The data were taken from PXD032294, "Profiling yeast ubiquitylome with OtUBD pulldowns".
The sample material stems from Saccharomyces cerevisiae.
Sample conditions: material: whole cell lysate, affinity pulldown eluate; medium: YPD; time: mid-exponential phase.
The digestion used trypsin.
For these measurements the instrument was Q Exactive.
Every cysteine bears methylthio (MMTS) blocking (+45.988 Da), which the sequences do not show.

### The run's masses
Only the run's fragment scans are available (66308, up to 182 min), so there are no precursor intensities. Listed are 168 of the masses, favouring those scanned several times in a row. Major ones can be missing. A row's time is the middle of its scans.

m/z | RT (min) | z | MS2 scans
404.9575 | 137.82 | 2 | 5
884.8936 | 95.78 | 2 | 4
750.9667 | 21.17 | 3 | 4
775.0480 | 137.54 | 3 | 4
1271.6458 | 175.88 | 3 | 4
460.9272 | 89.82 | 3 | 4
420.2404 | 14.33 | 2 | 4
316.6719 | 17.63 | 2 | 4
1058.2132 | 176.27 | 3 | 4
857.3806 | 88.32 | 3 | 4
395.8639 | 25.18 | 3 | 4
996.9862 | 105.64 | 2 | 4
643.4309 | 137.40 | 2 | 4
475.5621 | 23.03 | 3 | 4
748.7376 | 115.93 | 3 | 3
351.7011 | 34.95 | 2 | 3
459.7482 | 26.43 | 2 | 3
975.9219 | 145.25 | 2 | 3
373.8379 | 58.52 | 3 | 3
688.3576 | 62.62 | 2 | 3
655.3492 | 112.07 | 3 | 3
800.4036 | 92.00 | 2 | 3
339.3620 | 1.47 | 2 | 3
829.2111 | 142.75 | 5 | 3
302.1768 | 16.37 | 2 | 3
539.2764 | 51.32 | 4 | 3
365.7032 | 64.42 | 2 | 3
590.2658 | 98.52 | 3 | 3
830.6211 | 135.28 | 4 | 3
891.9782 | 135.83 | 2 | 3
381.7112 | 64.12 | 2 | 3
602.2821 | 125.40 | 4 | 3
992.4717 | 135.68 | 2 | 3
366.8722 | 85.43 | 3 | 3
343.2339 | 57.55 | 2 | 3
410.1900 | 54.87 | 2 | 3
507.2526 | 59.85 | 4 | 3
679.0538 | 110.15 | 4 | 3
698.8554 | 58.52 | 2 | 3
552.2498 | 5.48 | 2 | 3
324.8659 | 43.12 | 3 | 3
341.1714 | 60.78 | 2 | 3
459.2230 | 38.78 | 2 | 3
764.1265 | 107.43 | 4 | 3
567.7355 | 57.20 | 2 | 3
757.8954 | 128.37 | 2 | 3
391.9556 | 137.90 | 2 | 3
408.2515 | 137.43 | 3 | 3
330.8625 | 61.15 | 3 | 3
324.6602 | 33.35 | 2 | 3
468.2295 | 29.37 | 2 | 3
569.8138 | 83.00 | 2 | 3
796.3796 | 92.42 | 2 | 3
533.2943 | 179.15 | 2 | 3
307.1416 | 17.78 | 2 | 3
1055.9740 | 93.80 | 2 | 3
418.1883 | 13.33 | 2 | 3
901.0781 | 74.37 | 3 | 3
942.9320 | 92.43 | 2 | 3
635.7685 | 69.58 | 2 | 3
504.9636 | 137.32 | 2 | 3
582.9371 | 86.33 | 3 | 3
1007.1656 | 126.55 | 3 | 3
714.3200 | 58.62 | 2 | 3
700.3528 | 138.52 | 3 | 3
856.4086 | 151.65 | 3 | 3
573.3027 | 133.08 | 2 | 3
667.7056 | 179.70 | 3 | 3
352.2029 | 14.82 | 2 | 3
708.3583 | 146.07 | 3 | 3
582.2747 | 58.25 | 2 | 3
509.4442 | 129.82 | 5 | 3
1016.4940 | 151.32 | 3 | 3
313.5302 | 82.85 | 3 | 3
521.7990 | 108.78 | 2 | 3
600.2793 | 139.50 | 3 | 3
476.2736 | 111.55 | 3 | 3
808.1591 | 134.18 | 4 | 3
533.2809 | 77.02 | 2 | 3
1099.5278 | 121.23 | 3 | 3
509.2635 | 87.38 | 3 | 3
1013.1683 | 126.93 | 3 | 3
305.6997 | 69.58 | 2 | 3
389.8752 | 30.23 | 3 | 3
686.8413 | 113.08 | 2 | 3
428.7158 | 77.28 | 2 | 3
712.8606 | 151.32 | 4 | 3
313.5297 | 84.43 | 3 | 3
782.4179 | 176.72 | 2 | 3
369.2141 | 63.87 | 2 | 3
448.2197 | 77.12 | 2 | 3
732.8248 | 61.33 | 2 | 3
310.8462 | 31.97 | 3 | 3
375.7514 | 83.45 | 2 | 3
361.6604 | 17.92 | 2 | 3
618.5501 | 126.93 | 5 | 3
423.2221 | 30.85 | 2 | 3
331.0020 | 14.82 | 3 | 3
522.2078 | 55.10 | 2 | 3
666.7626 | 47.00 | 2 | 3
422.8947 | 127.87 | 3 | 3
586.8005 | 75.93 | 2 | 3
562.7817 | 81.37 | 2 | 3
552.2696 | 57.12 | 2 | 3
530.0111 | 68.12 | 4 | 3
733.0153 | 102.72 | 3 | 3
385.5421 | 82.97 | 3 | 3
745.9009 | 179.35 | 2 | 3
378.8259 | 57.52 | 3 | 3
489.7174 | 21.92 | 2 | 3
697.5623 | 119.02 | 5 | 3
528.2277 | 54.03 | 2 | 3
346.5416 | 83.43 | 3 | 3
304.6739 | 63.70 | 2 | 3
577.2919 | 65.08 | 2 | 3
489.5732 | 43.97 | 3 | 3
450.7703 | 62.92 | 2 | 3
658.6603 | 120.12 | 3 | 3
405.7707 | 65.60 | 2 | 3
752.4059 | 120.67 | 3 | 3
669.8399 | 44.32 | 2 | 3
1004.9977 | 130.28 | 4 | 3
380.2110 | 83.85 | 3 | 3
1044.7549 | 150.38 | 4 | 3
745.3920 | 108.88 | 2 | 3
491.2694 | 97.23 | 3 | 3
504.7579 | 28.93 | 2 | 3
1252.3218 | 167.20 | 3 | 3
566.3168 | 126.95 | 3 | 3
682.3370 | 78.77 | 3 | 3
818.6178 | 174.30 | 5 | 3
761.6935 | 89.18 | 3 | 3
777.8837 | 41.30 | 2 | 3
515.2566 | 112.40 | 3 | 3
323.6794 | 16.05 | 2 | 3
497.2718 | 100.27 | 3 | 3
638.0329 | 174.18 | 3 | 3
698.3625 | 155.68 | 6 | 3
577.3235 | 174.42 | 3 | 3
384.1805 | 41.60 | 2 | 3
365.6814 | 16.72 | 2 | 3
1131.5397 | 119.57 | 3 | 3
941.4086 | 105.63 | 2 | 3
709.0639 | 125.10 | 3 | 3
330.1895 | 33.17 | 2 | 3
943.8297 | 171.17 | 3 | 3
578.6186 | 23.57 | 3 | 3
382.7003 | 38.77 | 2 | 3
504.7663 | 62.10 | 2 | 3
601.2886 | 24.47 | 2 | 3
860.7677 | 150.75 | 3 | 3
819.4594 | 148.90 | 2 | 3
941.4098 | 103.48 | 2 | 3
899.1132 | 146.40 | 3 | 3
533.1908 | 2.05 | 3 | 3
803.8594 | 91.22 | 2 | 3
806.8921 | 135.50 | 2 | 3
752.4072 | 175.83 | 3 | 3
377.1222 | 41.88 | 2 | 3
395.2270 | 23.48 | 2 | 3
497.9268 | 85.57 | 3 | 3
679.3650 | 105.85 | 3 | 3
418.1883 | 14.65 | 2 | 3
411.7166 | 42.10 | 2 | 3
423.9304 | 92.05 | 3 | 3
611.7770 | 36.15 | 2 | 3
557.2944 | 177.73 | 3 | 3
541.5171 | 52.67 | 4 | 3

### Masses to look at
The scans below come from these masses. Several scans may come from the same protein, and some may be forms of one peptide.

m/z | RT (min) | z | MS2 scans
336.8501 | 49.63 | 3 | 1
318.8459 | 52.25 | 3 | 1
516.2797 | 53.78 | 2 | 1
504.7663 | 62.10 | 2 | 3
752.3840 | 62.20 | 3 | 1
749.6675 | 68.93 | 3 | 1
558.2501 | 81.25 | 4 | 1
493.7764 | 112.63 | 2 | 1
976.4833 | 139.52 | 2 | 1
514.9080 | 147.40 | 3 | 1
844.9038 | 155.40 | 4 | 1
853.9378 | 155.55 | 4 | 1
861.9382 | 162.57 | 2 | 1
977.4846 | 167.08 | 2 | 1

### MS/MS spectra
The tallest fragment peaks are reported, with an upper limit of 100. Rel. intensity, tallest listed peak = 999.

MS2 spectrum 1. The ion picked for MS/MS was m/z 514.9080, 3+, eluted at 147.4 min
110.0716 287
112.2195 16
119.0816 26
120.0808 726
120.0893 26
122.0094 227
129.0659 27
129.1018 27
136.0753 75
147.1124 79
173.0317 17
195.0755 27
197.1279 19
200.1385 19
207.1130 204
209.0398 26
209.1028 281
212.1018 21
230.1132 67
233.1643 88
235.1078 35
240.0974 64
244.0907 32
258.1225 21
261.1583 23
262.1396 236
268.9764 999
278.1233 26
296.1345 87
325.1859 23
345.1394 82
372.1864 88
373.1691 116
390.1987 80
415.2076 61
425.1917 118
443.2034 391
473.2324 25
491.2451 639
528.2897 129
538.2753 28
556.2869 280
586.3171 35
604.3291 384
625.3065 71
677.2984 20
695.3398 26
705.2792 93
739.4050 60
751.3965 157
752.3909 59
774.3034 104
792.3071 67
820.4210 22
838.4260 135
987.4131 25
Best hit: HASFLCSFITQDK
Confidence: high
Source protein: Fatty acid synthase subunit beta (FAS1, P07149)
Peak labels:
* 147.1124 = y(1)
* 262.1396 = y(2)
* 390.1987 = y(3)
* 491.2451 = y(4)
* 604.3291 = y(5)
* 751.3965 = y(6)
* 838.4260 = y(7)
* 209.1028 = b(2)
* 296.1345 = b(3)
* 443.2034 = b(4)
* 556.2869 = b(5)
* 705.2792 = b(6)
* 792.3071 = b(7)
* 129.1018 = y(1)-H2O
* 372.1864 = y(3)-H2O
* 373.1691 = y(3)-NH3
* 473.2324 = y(4)-H2O
* 586.3171 = y(5)-H2O
* 820.4210 = y(7)-H2O
* 278.1233 = b(3)-H2O
* 425.1917 = b(4)-H2O
* 538.2753 = b(5)-H2O
* 774.3034 = b(7)-H2O
* 415.2076 = a(4)
* 528.2897 = a(5)
* 207.1130 = internal SF-CO
* 212.1018 = internal TQ-H2O
* 230.1132 = internal TQ
* 233.1643 = internal FL-CO
* 235.1078 = internal SF
* 244.0907 = internal QD
* 261.1583 = internal FL
* 345.1394 = internal TQD
* 110.0716 = imm H
* 120.0808 = imm F

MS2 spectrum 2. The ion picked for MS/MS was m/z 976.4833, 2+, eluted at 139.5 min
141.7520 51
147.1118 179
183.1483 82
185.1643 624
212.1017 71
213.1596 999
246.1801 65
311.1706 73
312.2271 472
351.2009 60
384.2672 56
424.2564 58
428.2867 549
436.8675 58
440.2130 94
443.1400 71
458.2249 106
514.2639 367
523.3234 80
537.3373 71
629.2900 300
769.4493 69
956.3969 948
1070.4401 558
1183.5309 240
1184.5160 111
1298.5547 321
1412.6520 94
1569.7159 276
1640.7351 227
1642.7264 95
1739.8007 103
Best hit: VIVAGTLDINPDDDYGFK
Confidence: high
Source protein: Fatty acid synthase subunit beta (FAS1, P07149)
Peak labels:
* 147.1118 = y(1)
* 351.2009 = y(3)
* 514.2639 = y(4)
* 629.2900 = y(5)
* 956.3969 = y(8)
* 1070.4401 = y(9)
* 1183.5309 = y(10)
* 1298.5547 = y(11)
* 1569.7159 = y(14)
* 1640.7351 = y(15)
* 1739.8007 = y(16)
* 213.1596 = b(2)
* 312.2271 = b(3)
* 769.4493 = b(8)
* 523.3234 = b(6)-H2O
* 185.1643 = a(2)
* 212.1017 = internal NP
* 440.2130 = internal DINP
* 443.1400 = internal PDDD

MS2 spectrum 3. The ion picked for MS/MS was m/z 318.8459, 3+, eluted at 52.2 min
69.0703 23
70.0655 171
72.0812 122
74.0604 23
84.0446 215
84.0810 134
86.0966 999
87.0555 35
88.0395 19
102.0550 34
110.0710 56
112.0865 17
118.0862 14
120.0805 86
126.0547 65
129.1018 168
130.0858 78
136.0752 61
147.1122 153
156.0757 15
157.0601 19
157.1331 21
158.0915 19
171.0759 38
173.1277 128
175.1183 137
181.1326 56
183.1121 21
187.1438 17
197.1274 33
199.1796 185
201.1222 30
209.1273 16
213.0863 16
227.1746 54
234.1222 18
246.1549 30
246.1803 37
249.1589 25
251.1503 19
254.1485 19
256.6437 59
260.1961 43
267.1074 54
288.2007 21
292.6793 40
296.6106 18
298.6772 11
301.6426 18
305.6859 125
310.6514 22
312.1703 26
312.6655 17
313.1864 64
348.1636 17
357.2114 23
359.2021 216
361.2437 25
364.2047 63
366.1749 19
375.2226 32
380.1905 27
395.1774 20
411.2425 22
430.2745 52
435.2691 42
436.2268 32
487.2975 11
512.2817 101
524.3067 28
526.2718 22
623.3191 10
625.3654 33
Best hit: ESLIHEVK
Confidence: high
Source protein: Cysteine--tRNA ligase (YNL247W, P53852)
Peak labels:
* 147.1122 = y(1)
* 74.0604 = y(1)++
* 246.1803 = y(2)
* 375.2226 = y(3)
* 512.2817 = y(4)
* 256.6437 = y(4)++
* 625.3654 = y(5)
* 313.1864 = y(5)++
* 209.1273 = y(5)+++
* 129.1018 = y(1)-H2O
* 130.0858 = y(1)-NH3
* 357.2114 = y(3)-H2O
* 102.0550 = a(1)
* 348.1636 = internal HEV-H2O
* 366.1749 = internal HEV
* 380.1905 = internal IHE
* 72.0812 = imm V
* 84.0446 = imm E-H2O
* 84.0810 = imm K-NH3
* 86.0966 = imm L/I
* 110.0710 = imm H

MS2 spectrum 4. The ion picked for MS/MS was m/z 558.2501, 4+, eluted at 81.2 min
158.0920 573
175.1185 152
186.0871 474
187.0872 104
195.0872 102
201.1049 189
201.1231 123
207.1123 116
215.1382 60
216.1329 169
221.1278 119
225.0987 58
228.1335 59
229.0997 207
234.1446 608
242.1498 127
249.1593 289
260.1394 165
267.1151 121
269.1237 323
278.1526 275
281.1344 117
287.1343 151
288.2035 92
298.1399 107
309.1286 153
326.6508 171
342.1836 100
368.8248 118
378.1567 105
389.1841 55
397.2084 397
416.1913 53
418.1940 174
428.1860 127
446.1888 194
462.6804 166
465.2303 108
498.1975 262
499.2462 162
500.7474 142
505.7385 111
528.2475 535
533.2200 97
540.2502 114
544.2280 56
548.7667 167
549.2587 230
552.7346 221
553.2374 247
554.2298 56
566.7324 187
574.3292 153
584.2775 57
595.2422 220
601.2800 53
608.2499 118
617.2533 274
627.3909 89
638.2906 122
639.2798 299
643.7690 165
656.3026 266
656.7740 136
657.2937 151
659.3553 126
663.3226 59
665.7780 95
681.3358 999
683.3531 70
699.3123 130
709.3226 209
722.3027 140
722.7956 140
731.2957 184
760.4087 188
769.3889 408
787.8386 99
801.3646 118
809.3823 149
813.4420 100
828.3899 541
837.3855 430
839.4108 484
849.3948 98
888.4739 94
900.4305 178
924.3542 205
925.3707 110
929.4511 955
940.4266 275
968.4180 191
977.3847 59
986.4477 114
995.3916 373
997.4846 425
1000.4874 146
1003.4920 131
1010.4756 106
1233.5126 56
Best hit: GGGHHSFEDAHTPMLQMYSK
Confidence: high
Source protein: Fatty acid synthase subunit beta (FAS1, P07149)
Peak labels:
* 234.1446 = y(2)
* 397.2084 = y(3)
* 528.2475 = y(4)
* 656.3026 = y(5)
* 769.3889 = y(6)
* 900.4305 = y(7)
* 997.4846 = y(8)
* 499.2462 = y(8)++
* 849.3948 = y(14)++
* 309.1286 = b(4)
* 446.1888 = b(5)
* 533.2200 = b(6)
* 267.1151 = b(6)++
* 924.3542 = b(9)
* 462.6804 = b(9)++
* 995.3916 = b(10)
* 498.1975 = b(10)++
* 566.7324 = b(11)++
* 378.1567 = b(11)+++
* 1233.5126 = b(12)
* 617.2533 = b(12)++
* 665.7780 = b(13)++
* 731.2957 = b(14)++
* 787.8386 = b(15)++
* 216.1329 = y(2)-H2O
* 638.2906 = y(5)-H2O
* 639.2798 = y(5)-NH3
* 428.1860 = b(5)-H2O
* 977.3847 = b(10)-H2O
* 608.2499 = b(12)-H2O++
* 656.7740 = b(13)-H2O++
* 722.3027 = b(14)-H2O++
* 281.1344 = a(4)
* 418.1940 = a(5)
* 342.1836 = internal PML
* 601.2800 = internal PMLQM

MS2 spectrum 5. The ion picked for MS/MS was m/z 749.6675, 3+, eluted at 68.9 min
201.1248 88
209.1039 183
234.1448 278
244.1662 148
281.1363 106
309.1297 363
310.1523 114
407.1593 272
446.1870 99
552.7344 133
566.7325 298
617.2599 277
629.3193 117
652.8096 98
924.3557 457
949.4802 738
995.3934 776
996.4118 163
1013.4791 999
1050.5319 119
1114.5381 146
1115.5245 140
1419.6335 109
Best hit: GGGHHSFEDAHTPM[Oxidation]LQMYSK picked at isotope +1
Confidence: low
Other possibilities: GGGHHSFEDAHTPMLQM[Oxidation]YSK picked at isotope +1 (low)
The site of the modification is ambiguous.
Source protein: Fatty acid synthase subunit beta (FAS1, P07149)
Peak labels for the leading candidate:
* 234.1448 = y(2)
* 1013.4791 = y(8)
* 1114.5381 = y(9)
* 309.1297 = b(4)
* 446.1870 = b(5)
* 924.3557 = b(9)
* 995.3934 = b(10)
* 566.7325 = b(11)++
* 617.2599 = b(12)++
* 949.4802 = y(8)-CH4SO
* 1050.5319 = y(9)-CH4SO
* 652.8096 = y(11)-H2O++
* 1419.6335 = y(12)-H2O
* 281.1363 = a(4)
* 209.1039 = internal AH
* 310.1523 = internal AHT

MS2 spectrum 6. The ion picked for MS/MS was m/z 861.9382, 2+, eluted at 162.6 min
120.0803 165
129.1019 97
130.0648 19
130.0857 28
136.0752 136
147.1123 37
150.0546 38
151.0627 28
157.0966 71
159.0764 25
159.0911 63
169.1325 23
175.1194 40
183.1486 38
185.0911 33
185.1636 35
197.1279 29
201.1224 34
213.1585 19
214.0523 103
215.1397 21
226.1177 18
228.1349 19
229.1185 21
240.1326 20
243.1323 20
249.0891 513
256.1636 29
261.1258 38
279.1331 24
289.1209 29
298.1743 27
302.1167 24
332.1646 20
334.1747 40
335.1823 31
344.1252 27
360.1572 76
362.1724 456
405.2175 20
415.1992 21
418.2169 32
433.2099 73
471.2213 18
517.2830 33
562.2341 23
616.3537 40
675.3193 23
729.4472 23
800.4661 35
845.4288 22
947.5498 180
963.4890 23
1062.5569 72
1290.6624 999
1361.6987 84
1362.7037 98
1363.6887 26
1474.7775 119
Best hit: TM[Oxidation]LAPMDFAIVVGWR
Confidence: high
Source protein: Fatty acid synthase subunit beta (FAS1, P07149)
Peak labels:
* 175.1194 = y(1)
* 418.2169 = y(3)
* 517.2830 = y(4)
* 616.3537 = y(5)
* 729.4472 = y(6)
* 800.4661 = y(7)
* 947.5498 = y(8)
* 1062.5569 = y(9)
* 1290.6624 = y(11)
* 1361.6987 = y(12)
* 1474.7775 = y(13)
* 249.0891 = b(2)
* 362.1724 = b(3)
* 433.2099 = b(4)
* 185.0911 = b(2)-CH4SO
* 298.1743 = b(3)-CH4SO
* 415.1992 = b(4)-H2O
* 334.1747 = a(3)
* 405.2175 = a(4)
* 129.1019 = internal VG-CO
* 157.0966 = internal VG
* 185.1636 = internal IV-CO
* 213.1585 = internal IV
* 256.1636 = internal VVG
* 261.1258 = internal M[Oxidation]L
* 332.1646 = internal M[Oxidation]LA
* 344.1252 = internal PMD
* 562.2341 = internal PMDFA
* 120.0803 = imm F
* 159.0911 = imm W
* 1362.7037 = y(12) iso1

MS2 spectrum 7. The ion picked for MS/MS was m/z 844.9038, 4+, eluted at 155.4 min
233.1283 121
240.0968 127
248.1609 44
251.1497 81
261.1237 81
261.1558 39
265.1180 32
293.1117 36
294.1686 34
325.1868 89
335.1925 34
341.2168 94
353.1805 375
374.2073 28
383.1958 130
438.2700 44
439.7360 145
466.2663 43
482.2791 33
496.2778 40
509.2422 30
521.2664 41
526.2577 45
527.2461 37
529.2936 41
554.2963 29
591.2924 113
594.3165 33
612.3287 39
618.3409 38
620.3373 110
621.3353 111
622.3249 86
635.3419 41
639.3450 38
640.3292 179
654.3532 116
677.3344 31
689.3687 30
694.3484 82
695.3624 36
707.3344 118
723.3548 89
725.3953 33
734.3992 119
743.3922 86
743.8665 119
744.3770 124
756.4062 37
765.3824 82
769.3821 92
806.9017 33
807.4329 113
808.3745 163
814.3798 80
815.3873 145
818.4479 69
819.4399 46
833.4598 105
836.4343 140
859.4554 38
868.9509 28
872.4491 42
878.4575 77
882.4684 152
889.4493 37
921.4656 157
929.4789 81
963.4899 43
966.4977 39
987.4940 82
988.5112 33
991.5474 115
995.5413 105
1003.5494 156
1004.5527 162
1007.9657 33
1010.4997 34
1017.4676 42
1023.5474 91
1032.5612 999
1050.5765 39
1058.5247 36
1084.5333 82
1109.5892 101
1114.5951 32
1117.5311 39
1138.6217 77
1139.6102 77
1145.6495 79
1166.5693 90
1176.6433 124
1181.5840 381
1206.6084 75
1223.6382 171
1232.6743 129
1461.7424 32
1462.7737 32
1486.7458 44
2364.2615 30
Best hit: RHPNIM[Oxidation]LIFGSGFGSADDTYPYLTGEWSTK
Confidence: high
Source protein: Fatty acid synthase subunit beta (FAS1, P07149)
Peak labels:
* 248.1609 = y(2)
* 335.1925 = y(3)
* 521.2664 = y(4)
* 707.3344 = y(6)
* 808.3745 = y(7)
* 921.4656 = y(8)
* 1084.5333 = y(9)
* 1181.5840 = y(10)
* 591.2924 = y(10)++
* 723.3548 = y(12)++
* 294.1686 = b(2)
* 618.3409 = b(5)
* 765.3824 = b(6)
* 383.1958 = b(6)++
* 878.4575 = b(7)
* 439.7360 = b(7)++
* 991.5474 = b(8)
* 496.2778 = b(8)++
* 1138.6217 = b(9)
* 1486.7458 = b(13)
* 806.9017 = b(15)-H2O++
* 1007.9657 = b(19)-H2O++
* 325.1868 = internal PNI
* 374.2073 = internal IM[Oxidation]L

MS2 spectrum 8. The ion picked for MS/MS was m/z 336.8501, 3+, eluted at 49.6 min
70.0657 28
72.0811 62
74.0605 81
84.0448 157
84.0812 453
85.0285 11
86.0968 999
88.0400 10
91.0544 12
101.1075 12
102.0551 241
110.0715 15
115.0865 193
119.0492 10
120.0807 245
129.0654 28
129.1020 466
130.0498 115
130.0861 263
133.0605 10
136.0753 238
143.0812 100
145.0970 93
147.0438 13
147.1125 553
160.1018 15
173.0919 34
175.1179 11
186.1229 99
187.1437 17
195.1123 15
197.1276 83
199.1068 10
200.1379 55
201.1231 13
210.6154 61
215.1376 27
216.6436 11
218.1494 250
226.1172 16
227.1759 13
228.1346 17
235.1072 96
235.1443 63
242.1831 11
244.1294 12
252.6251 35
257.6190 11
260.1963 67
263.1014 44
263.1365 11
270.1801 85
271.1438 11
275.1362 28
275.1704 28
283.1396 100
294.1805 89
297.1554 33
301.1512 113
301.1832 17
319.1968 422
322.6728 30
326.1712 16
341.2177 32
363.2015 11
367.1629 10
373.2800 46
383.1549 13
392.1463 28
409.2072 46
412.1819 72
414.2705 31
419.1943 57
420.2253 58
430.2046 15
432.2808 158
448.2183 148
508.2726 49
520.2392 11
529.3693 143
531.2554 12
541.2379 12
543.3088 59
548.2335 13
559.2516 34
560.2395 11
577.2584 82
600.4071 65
Best hit: GKDFEITAK
Confidence: high
Source protein: Fatty acid synthase subunit beta (FAS1, P07149)
Peak labels:
* 147.1125 = y(1)
* 74.0605 = y(1)++
* 218.1494 = y(2)
* 319.1968 = y(3)
* 160.1018 = y(3)++
* 432.2808 = y(4)
* 216.6436 = y(4)++
* 186.1229 = b(2)
* 301.1512 = b(3)
* 448.2183 = b(4)
* 577.2584 = b(5)
* 129.1020 = y(1)-H2O
* 130.0861 = y(1)-NH3
* 200.1379 = y(2)-H2O
* 201.1231 = y(2)-NH3
* 301.1832 = y(3)-H2O
* 414.2705 = y(4)-H2O
* 543.3088 = y(5)-H2O
* 283.1396 = b(3)-H2O
* 430.2046 = b(4)-H2O
* 559.2516 = b(5)-H2O
* 560.2395 = b(5)-NH3
* 420.2253 = a(4)
* 145.0970 = internal TA-CO
* 173.0919 = internal TA
* 187.1437 = internal IT-CO
* 197.1276 = internal IT-H2O
* 215.1376 = internal IT
* 235.1072 = internal DF-CO
* 244.1294 = internal KD
* 263.1014 = internal DF
* 392.1463 = internal DFE
* 520.2392 = internal KDFE
* 84.0448 = imm E-H2O
* 84.0812 = imm K-NH3
* 86.0968 = imm L/I
* 88.0400 = imm D
* 101.1075 = imm K
* 102.0551 = imm E
* 120.0807 = imm F

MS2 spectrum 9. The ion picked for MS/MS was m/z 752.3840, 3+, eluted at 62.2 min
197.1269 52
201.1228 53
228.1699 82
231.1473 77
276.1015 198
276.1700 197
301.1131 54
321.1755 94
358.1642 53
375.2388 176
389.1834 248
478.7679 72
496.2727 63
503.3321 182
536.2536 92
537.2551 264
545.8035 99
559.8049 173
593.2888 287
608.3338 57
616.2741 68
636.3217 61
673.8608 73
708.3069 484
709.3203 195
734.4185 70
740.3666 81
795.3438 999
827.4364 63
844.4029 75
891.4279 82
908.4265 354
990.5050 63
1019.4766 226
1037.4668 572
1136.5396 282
Best hit: KVFKPSQGM[Oxidation]VVEISN[Deamidated]GNTSSK picked at isotope +1
Confidence: medium
Source protein: Fatty acid synthase subunit beta (FAS1, P07149), if the peptide is right
Peak labels:
* 321.1755 = y(3)
* 593.2888 = y(6)
* 708.3069 = y(7)
* 795.3438 = y(8)
* 908.4265 = y(9)
* 1037.4668 = y(10)
* 1136.5396 = y(11)
* 228.1699 = b(2)
* 375.2388 = b(3)
* 503.3321 = b(4)
* 559.8049 = b(10)++
* 673.8608 = b(12)++
* 1019.4766 = y(10)-H2O
* 201.1228 = internal IS
* 276.1700 = internal FK
* 616.2741 = internal PSQGM[Oxidation]V

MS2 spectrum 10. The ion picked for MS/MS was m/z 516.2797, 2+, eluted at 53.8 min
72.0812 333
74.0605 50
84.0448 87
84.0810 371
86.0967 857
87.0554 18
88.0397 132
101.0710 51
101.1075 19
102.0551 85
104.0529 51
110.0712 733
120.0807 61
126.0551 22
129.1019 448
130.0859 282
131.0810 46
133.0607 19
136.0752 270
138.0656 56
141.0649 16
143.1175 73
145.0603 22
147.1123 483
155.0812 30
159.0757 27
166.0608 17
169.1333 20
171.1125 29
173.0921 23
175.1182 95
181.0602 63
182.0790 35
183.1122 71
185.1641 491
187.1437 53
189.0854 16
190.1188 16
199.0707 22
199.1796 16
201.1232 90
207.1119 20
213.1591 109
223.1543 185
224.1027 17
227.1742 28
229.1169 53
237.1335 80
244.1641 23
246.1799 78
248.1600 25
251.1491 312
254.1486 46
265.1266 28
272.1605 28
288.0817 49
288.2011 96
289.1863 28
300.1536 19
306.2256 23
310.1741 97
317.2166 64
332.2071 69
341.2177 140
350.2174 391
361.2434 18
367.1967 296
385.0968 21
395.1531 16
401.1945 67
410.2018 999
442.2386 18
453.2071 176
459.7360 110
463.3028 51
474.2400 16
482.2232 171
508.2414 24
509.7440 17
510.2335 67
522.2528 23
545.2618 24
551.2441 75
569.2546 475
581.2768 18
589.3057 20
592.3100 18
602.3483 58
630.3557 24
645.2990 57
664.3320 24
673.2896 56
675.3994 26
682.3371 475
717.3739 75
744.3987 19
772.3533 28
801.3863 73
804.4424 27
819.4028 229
Best hit: LVHLSN[Deamidated]GYK
Confidence: high
Source protein: Fatty acid synthase subunit beta (FAS1, P07149)
Peak labels:
* 147.1123 = y(1)
* 310.1741 = y(2)
* 367.1967 = y(3)
* 482.2232 = y(4)
* 569.2546 = y(5)
* 682.3371 = y(6)
* 819.4028 = y(7)
* 410.2018 = y(7)++
* 459.7360 = y(8)++
* 213.1591 = b(2)
* 350.2174 = b(3)
* 463.3028 = b(4)
* 129.1019 = y(1)-H2O
* 130.0859 = y(1)-NH3
* 551.2441 = y(5)-H2O
* 664.3320 = y(6)-H2O
* 801.3863 = y(7)-H2O
* 401.1945 = y(7)-H2O++
* 332.2071 = b(3)-H2O
* 185.1641 = a(2)
* 183.1122 = internal LS-H2O
* 201.1232 = internal LS
* 223.1543 = internal HL-CO
* 237.1335 = internal VH
* 251.1491 = internal HL
* 453.2071 = internal HLSN[Deamidated]
* 72.0812 = imm V
* 84.0810 = imm K-NH3
* 86.0967 = imm L/I
* 101.1075 = imm K
* 110.0712 = imm H
* 136.0752 = imm Y

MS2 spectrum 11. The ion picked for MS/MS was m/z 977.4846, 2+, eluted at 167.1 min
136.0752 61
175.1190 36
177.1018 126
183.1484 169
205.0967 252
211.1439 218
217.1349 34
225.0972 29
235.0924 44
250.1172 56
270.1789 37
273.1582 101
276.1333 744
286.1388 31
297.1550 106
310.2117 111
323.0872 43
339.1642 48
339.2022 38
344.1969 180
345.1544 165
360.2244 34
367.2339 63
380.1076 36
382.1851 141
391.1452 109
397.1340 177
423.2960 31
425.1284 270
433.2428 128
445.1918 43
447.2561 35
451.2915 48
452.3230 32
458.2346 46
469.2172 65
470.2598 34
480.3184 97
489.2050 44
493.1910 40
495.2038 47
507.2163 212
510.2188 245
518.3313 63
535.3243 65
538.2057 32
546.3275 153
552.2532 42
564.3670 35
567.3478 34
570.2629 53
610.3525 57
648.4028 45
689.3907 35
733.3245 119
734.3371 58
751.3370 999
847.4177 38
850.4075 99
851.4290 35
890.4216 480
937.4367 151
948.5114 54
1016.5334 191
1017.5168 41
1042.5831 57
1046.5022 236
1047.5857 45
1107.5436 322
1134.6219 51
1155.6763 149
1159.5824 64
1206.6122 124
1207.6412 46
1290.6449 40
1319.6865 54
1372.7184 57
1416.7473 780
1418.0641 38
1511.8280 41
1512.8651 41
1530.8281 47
Best hit: GFACIPLVGISVPFHSTY
Confidence: high
Source protein: Fatty acid synthase subunit beta (FAS1, P07149)
Peak labels:
* 507.2163 = y(4)
* 751.3370 = y(6)
* 850.4075 = y(7)
* 937.4367 = y(8)
* 1107.5436 = y(10)
* 1206.6122 = y(11)
* 1319.6865 = y(12)
* 1416.7473 = y(13)
* 205.0967 = b(2)
* 276.1333 = b(3)
* 425.1284 = b(4)
* 538.2057 = b(5)
* 847.4177 = b(8)
* 1017.5168 = b(10)
* 489.2050 = y(4)-H2O
* 733.3245 = y(6)-H2O
* 1511.8280 = y(14)-H2O
* 177.1018 = a(2)
* 397.1340 = a(4)
* 510.2188 = a(5)
* 183.1484 = internal IP-CO
* 211.1439 = internal IP
* 225.0972 = internal HS
* 270.1789 = internal LVG
* 310.2117 = internal PLV
* 344.1969 = internal VPF
* 367.2339 = internal PLVG
* 382.1851 = internal PFH
* 423.2960 = internal IPLV
* 469.2172 = internal PFHS
* 480.3184 = internal PLVGI
* 567.3478 = internal PLVGIS
* 570.2629 = internal PFHST
* 136.0752 = imm Y

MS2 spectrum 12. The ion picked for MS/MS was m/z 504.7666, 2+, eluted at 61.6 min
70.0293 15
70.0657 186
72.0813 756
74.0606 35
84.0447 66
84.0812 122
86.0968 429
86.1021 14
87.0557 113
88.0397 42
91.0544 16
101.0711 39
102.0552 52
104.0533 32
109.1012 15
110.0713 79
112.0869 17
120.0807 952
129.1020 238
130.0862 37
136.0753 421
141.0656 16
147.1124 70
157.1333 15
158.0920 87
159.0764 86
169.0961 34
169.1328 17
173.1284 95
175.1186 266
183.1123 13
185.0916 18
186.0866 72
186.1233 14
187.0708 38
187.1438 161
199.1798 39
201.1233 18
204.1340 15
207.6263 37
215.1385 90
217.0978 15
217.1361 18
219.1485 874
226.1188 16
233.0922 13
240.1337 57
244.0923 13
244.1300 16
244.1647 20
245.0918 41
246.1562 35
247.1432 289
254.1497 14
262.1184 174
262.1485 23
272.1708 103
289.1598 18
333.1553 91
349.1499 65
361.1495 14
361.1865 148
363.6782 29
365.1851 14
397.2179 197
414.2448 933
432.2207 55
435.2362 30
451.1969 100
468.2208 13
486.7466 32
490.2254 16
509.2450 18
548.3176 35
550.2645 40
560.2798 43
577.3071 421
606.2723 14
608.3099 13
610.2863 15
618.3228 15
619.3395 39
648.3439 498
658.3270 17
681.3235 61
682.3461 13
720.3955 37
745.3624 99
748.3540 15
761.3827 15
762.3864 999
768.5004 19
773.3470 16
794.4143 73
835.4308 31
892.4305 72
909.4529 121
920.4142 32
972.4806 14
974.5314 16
Best hit: VFNAYPAAR
Confidence: high
Source protein: Fatty acid synthase subunit beta (FAS1, P07149)
Peak labels:
* 175.1186 = y(1)
* 246.1562 = y(2)
* 414.2448 = y(4)
* 207.6263 = y(4)++
* 577.3071 = y(5)
* 289.1598 = y(5)++
* 648.3439 = y(6)
* 762.3864 = y(7)
* 909.4529 = y(8)
* 247.1432 = b(2)
* 361.1865 = b(3)
* 432.2207 = b(4)
* 158.0920 = y(1)-NH3
* 397.2179 = y(4)-NH3
* 560.2798 = y(5)-NH3
* 892.4305 = y(8)-NH3
* 745.3624 = b(7)-H2O
* 219.1485 = a(2)
* 169.0961 = internal PA
* 186.0866 = internal NA
* 240.1337 = internal PAA
* 262.1184 = internal FN
* 333.1553 = internal FNA
* 349.1499 = internal NAY
* 70.0657 = imm P
* 72.0813 = imm V
* 87.0557 = imm N
* 112.0869 = imm R-NH3
* 120.0807 = imm F
* 136.0753 = imm Y

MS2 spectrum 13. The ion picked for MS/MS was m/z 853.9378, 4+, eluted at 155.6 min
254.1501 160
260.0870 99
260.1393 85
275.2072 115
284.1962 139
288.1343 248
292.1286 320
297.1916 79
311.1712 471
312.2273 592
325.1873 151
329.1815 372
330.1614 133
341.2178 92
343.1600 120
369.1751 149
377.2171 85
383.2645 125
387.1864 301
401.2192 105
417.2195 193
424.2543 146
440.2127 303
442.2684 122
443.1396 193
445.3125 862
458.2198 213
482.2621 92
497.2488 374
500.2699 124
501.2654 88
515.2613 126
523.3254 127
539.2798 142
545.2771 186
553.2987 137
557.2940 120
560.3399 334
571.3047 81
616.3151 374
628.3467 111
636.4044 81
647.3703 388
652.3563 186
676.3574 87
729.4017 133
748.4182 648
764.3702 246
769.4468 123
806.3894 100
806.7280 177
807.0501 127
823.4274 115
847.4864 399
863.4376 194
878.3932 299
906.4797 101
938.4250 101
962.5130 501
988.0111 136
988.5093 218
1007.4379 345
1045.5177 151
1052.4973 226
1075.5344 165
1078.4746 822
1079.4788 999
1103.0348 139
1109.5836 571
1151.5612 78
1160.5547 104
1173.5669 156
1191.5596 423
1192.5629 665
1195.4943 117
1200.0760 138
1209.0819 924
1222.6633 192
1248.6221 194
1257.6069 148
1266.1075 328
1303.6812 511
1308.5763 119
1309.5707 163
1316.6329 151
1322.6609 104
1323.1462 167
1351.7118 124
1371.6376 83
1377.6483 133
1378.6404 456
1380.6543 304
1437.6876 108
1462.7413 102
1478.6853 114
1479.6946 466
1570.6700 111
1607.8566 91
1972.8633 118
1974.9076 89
Relative to scan 2, the neutral mass is about 1460.77 Da heavier. Shared peaks include that scan's b(3) and b(8). Moved by the same mass: that scan's y(1) to 1607.8566 (y(14) here).
Best hit: VIVAGTLDINPDDDYGFKQEIFDVTSN[Deamidated]GLKK
Confidence: high
Source protein: Fatty acid synthase subunit beta (FAS1, P07149)
Peak labels:
* 275.2072 = y(2)
* 445.3125 = y(4)
* 560.3399 = y(5)
* 647.3703 = y(6)
* 748.4182 = y(7)
* 847.4864 = y(8)
* 962.5130 = y(9)
* 1109.5836 = y(10)
* 1222.6633 = y(11)
* 1351.7118 = y(12)
* 676.3574 = y(12)++
* 1607.8566 = y(14)
* 906.4797 = y(16)++
* 988.0111 = y(17)++
* 1045.5177 = y(18)++
* 1103.0348 = y(19)++
* 1160.5547 = y(20)++
* 1209.0819 = y(21)++
* 806.3894 = y(21)+++
* 1266.1075 = y(22)++
* 312.2273 = b(3)
* 383.2645 = b(4)
* 769.4468 = b(8)
* 1462.7413 = y(13)-NH3
* 1200.0760 = y(21)-H2O++
* 1371.6376 = y(24)-NH3++
* 523.3254 = b(6)-H2O
* 636.4044 = b(7)-H2O
* 260.0870 = internal SN[Deamidated]G
* 284.1962 = internal IVA
* 325.1873 = internal INP
* 329.1815 = internal VAGT
* 341.2178 = internal IVAG
* 343.1600 = internal DIN
* 387.1864 = internal GTLD
* 440.2127 = internal DINP
* 443.1396 = internal PDDD
* 806.7280 = y(21)+++ iso1
* 988.5093 = y(17)++ iso1

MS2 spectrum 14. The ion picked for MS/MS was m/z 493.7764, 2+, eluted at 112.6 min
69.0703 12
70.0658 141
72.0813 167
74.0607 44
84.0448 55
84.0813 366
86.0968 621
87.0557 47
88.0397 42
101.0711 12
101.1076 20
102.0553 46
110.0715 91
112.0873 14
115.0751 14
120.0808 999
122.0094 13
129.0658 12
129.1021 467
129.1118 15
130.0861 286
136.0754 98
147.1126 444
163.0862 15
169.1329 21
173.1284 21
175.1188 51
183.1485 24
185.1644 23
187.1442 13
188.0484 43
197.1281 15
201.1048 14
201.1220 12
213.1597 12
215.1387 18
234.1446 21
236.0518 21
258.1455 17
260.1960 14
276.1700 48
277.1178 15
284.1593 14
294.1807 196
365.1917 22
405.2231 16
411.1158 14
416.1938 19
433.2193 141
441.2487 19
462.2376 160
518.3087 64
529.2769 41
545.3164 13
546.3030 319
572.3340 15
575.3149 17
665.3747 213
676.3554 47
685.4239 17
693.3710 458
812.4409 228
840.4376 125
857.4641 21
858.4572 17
Best hit: RFEIFFK
Confidence: fairly high
Source protein: Fatty acid synthase subunit beta (FAS1, P07149)
Peak labels:
* 147.1126 = y(1)
* 294.1807 = y(2)
* 441.2487 = y(3)
* 433.2193 = b(3)
* 546.3030 = b(4)
* 693.3710 = b(5)
* 840.4376 = b(6)
* 129.1021 = y(1)-H2O
* 130.0861 = y(1)-NH3
* 276.1700 = y(2)-H2O
* 416.1938 = b(3)-NH3
* 529.2769 = b(4)-NH3
* 129.1118 = a(1)
* 405.2231 = a(3)
* 518.3087 = a(4)
* 665.3747 = a(5)
* 812.4409 = a(6)
* 277.1178 = internal FE
* 84.0448 = imm E-H2O
* 84.0813 = imm K-NH3
* 86.0968 = imm L/I
* 101.1076 = imm K
* 102.0553 = imm E
* 112.0873 = imm R-NH3
* 120.0808 = imm F

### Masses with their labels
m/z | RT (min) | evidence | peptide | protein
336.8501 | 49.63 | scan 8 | GKDFEITAK | FAS1
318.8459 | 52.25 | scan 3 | ESLIHEVK | YNL247W
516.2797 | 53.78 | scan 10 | LVHLSN[Deamidated]GYK | FAS1
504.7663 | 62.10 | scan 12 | VFNAYPAAR | FAS1
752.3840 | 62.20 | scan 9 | KVFKPSQGM[Oxidation]VVEISN[Deamidated]GNTSSK picked at isotope +1 (uncertain) | FAS1, if the peptide is right
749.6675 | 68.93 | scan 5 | GGGHHSFEDAHTPM[Oxidation]LQMYSK picked at isotope +1 (site uncertain) | FAS1
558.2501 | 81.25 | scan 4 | GGGHHSFEDAHTPMLQMYSK | FAS1
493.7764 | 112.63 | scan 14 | RFEIFFK | FAS1
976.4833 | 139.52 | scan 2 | VIVAGTLDINPDDDYGFK | FAS1
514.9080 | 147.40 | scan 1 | HASFLCSFITQDK | FAS1
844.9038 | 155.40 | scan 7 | RHPNIM[Oxidation]LIFGSGFGSADDTYPYLTGEWSTK | FAS1
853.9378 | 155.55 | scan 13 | VIVAGTLDINPDDDYGFKQEIFDVTSN[Deamidated]GLKK | FAS1
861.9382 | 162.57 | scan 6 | TM[Oxidation]LAPMDFAIVVGWR | FAS1
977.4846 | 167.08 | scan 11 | GFACIPLVGISVPFHSTY | FAS1

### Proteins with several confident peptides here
- Scans 1, 2, 4, 5, 6, 7, 8, 10, 11, 12, 13 and 14: 11 peptides of Fatty acid synthase subunit beta (FAS1, P07149). These scans cover residues 527-557, 737-756, 759-788, 983-991, 1024-1030, 1151-1163, 1287-1295, 1318-1332, 1350-1358 and 1963-1980 of its 2051 residues. Scan 9 may belong here too.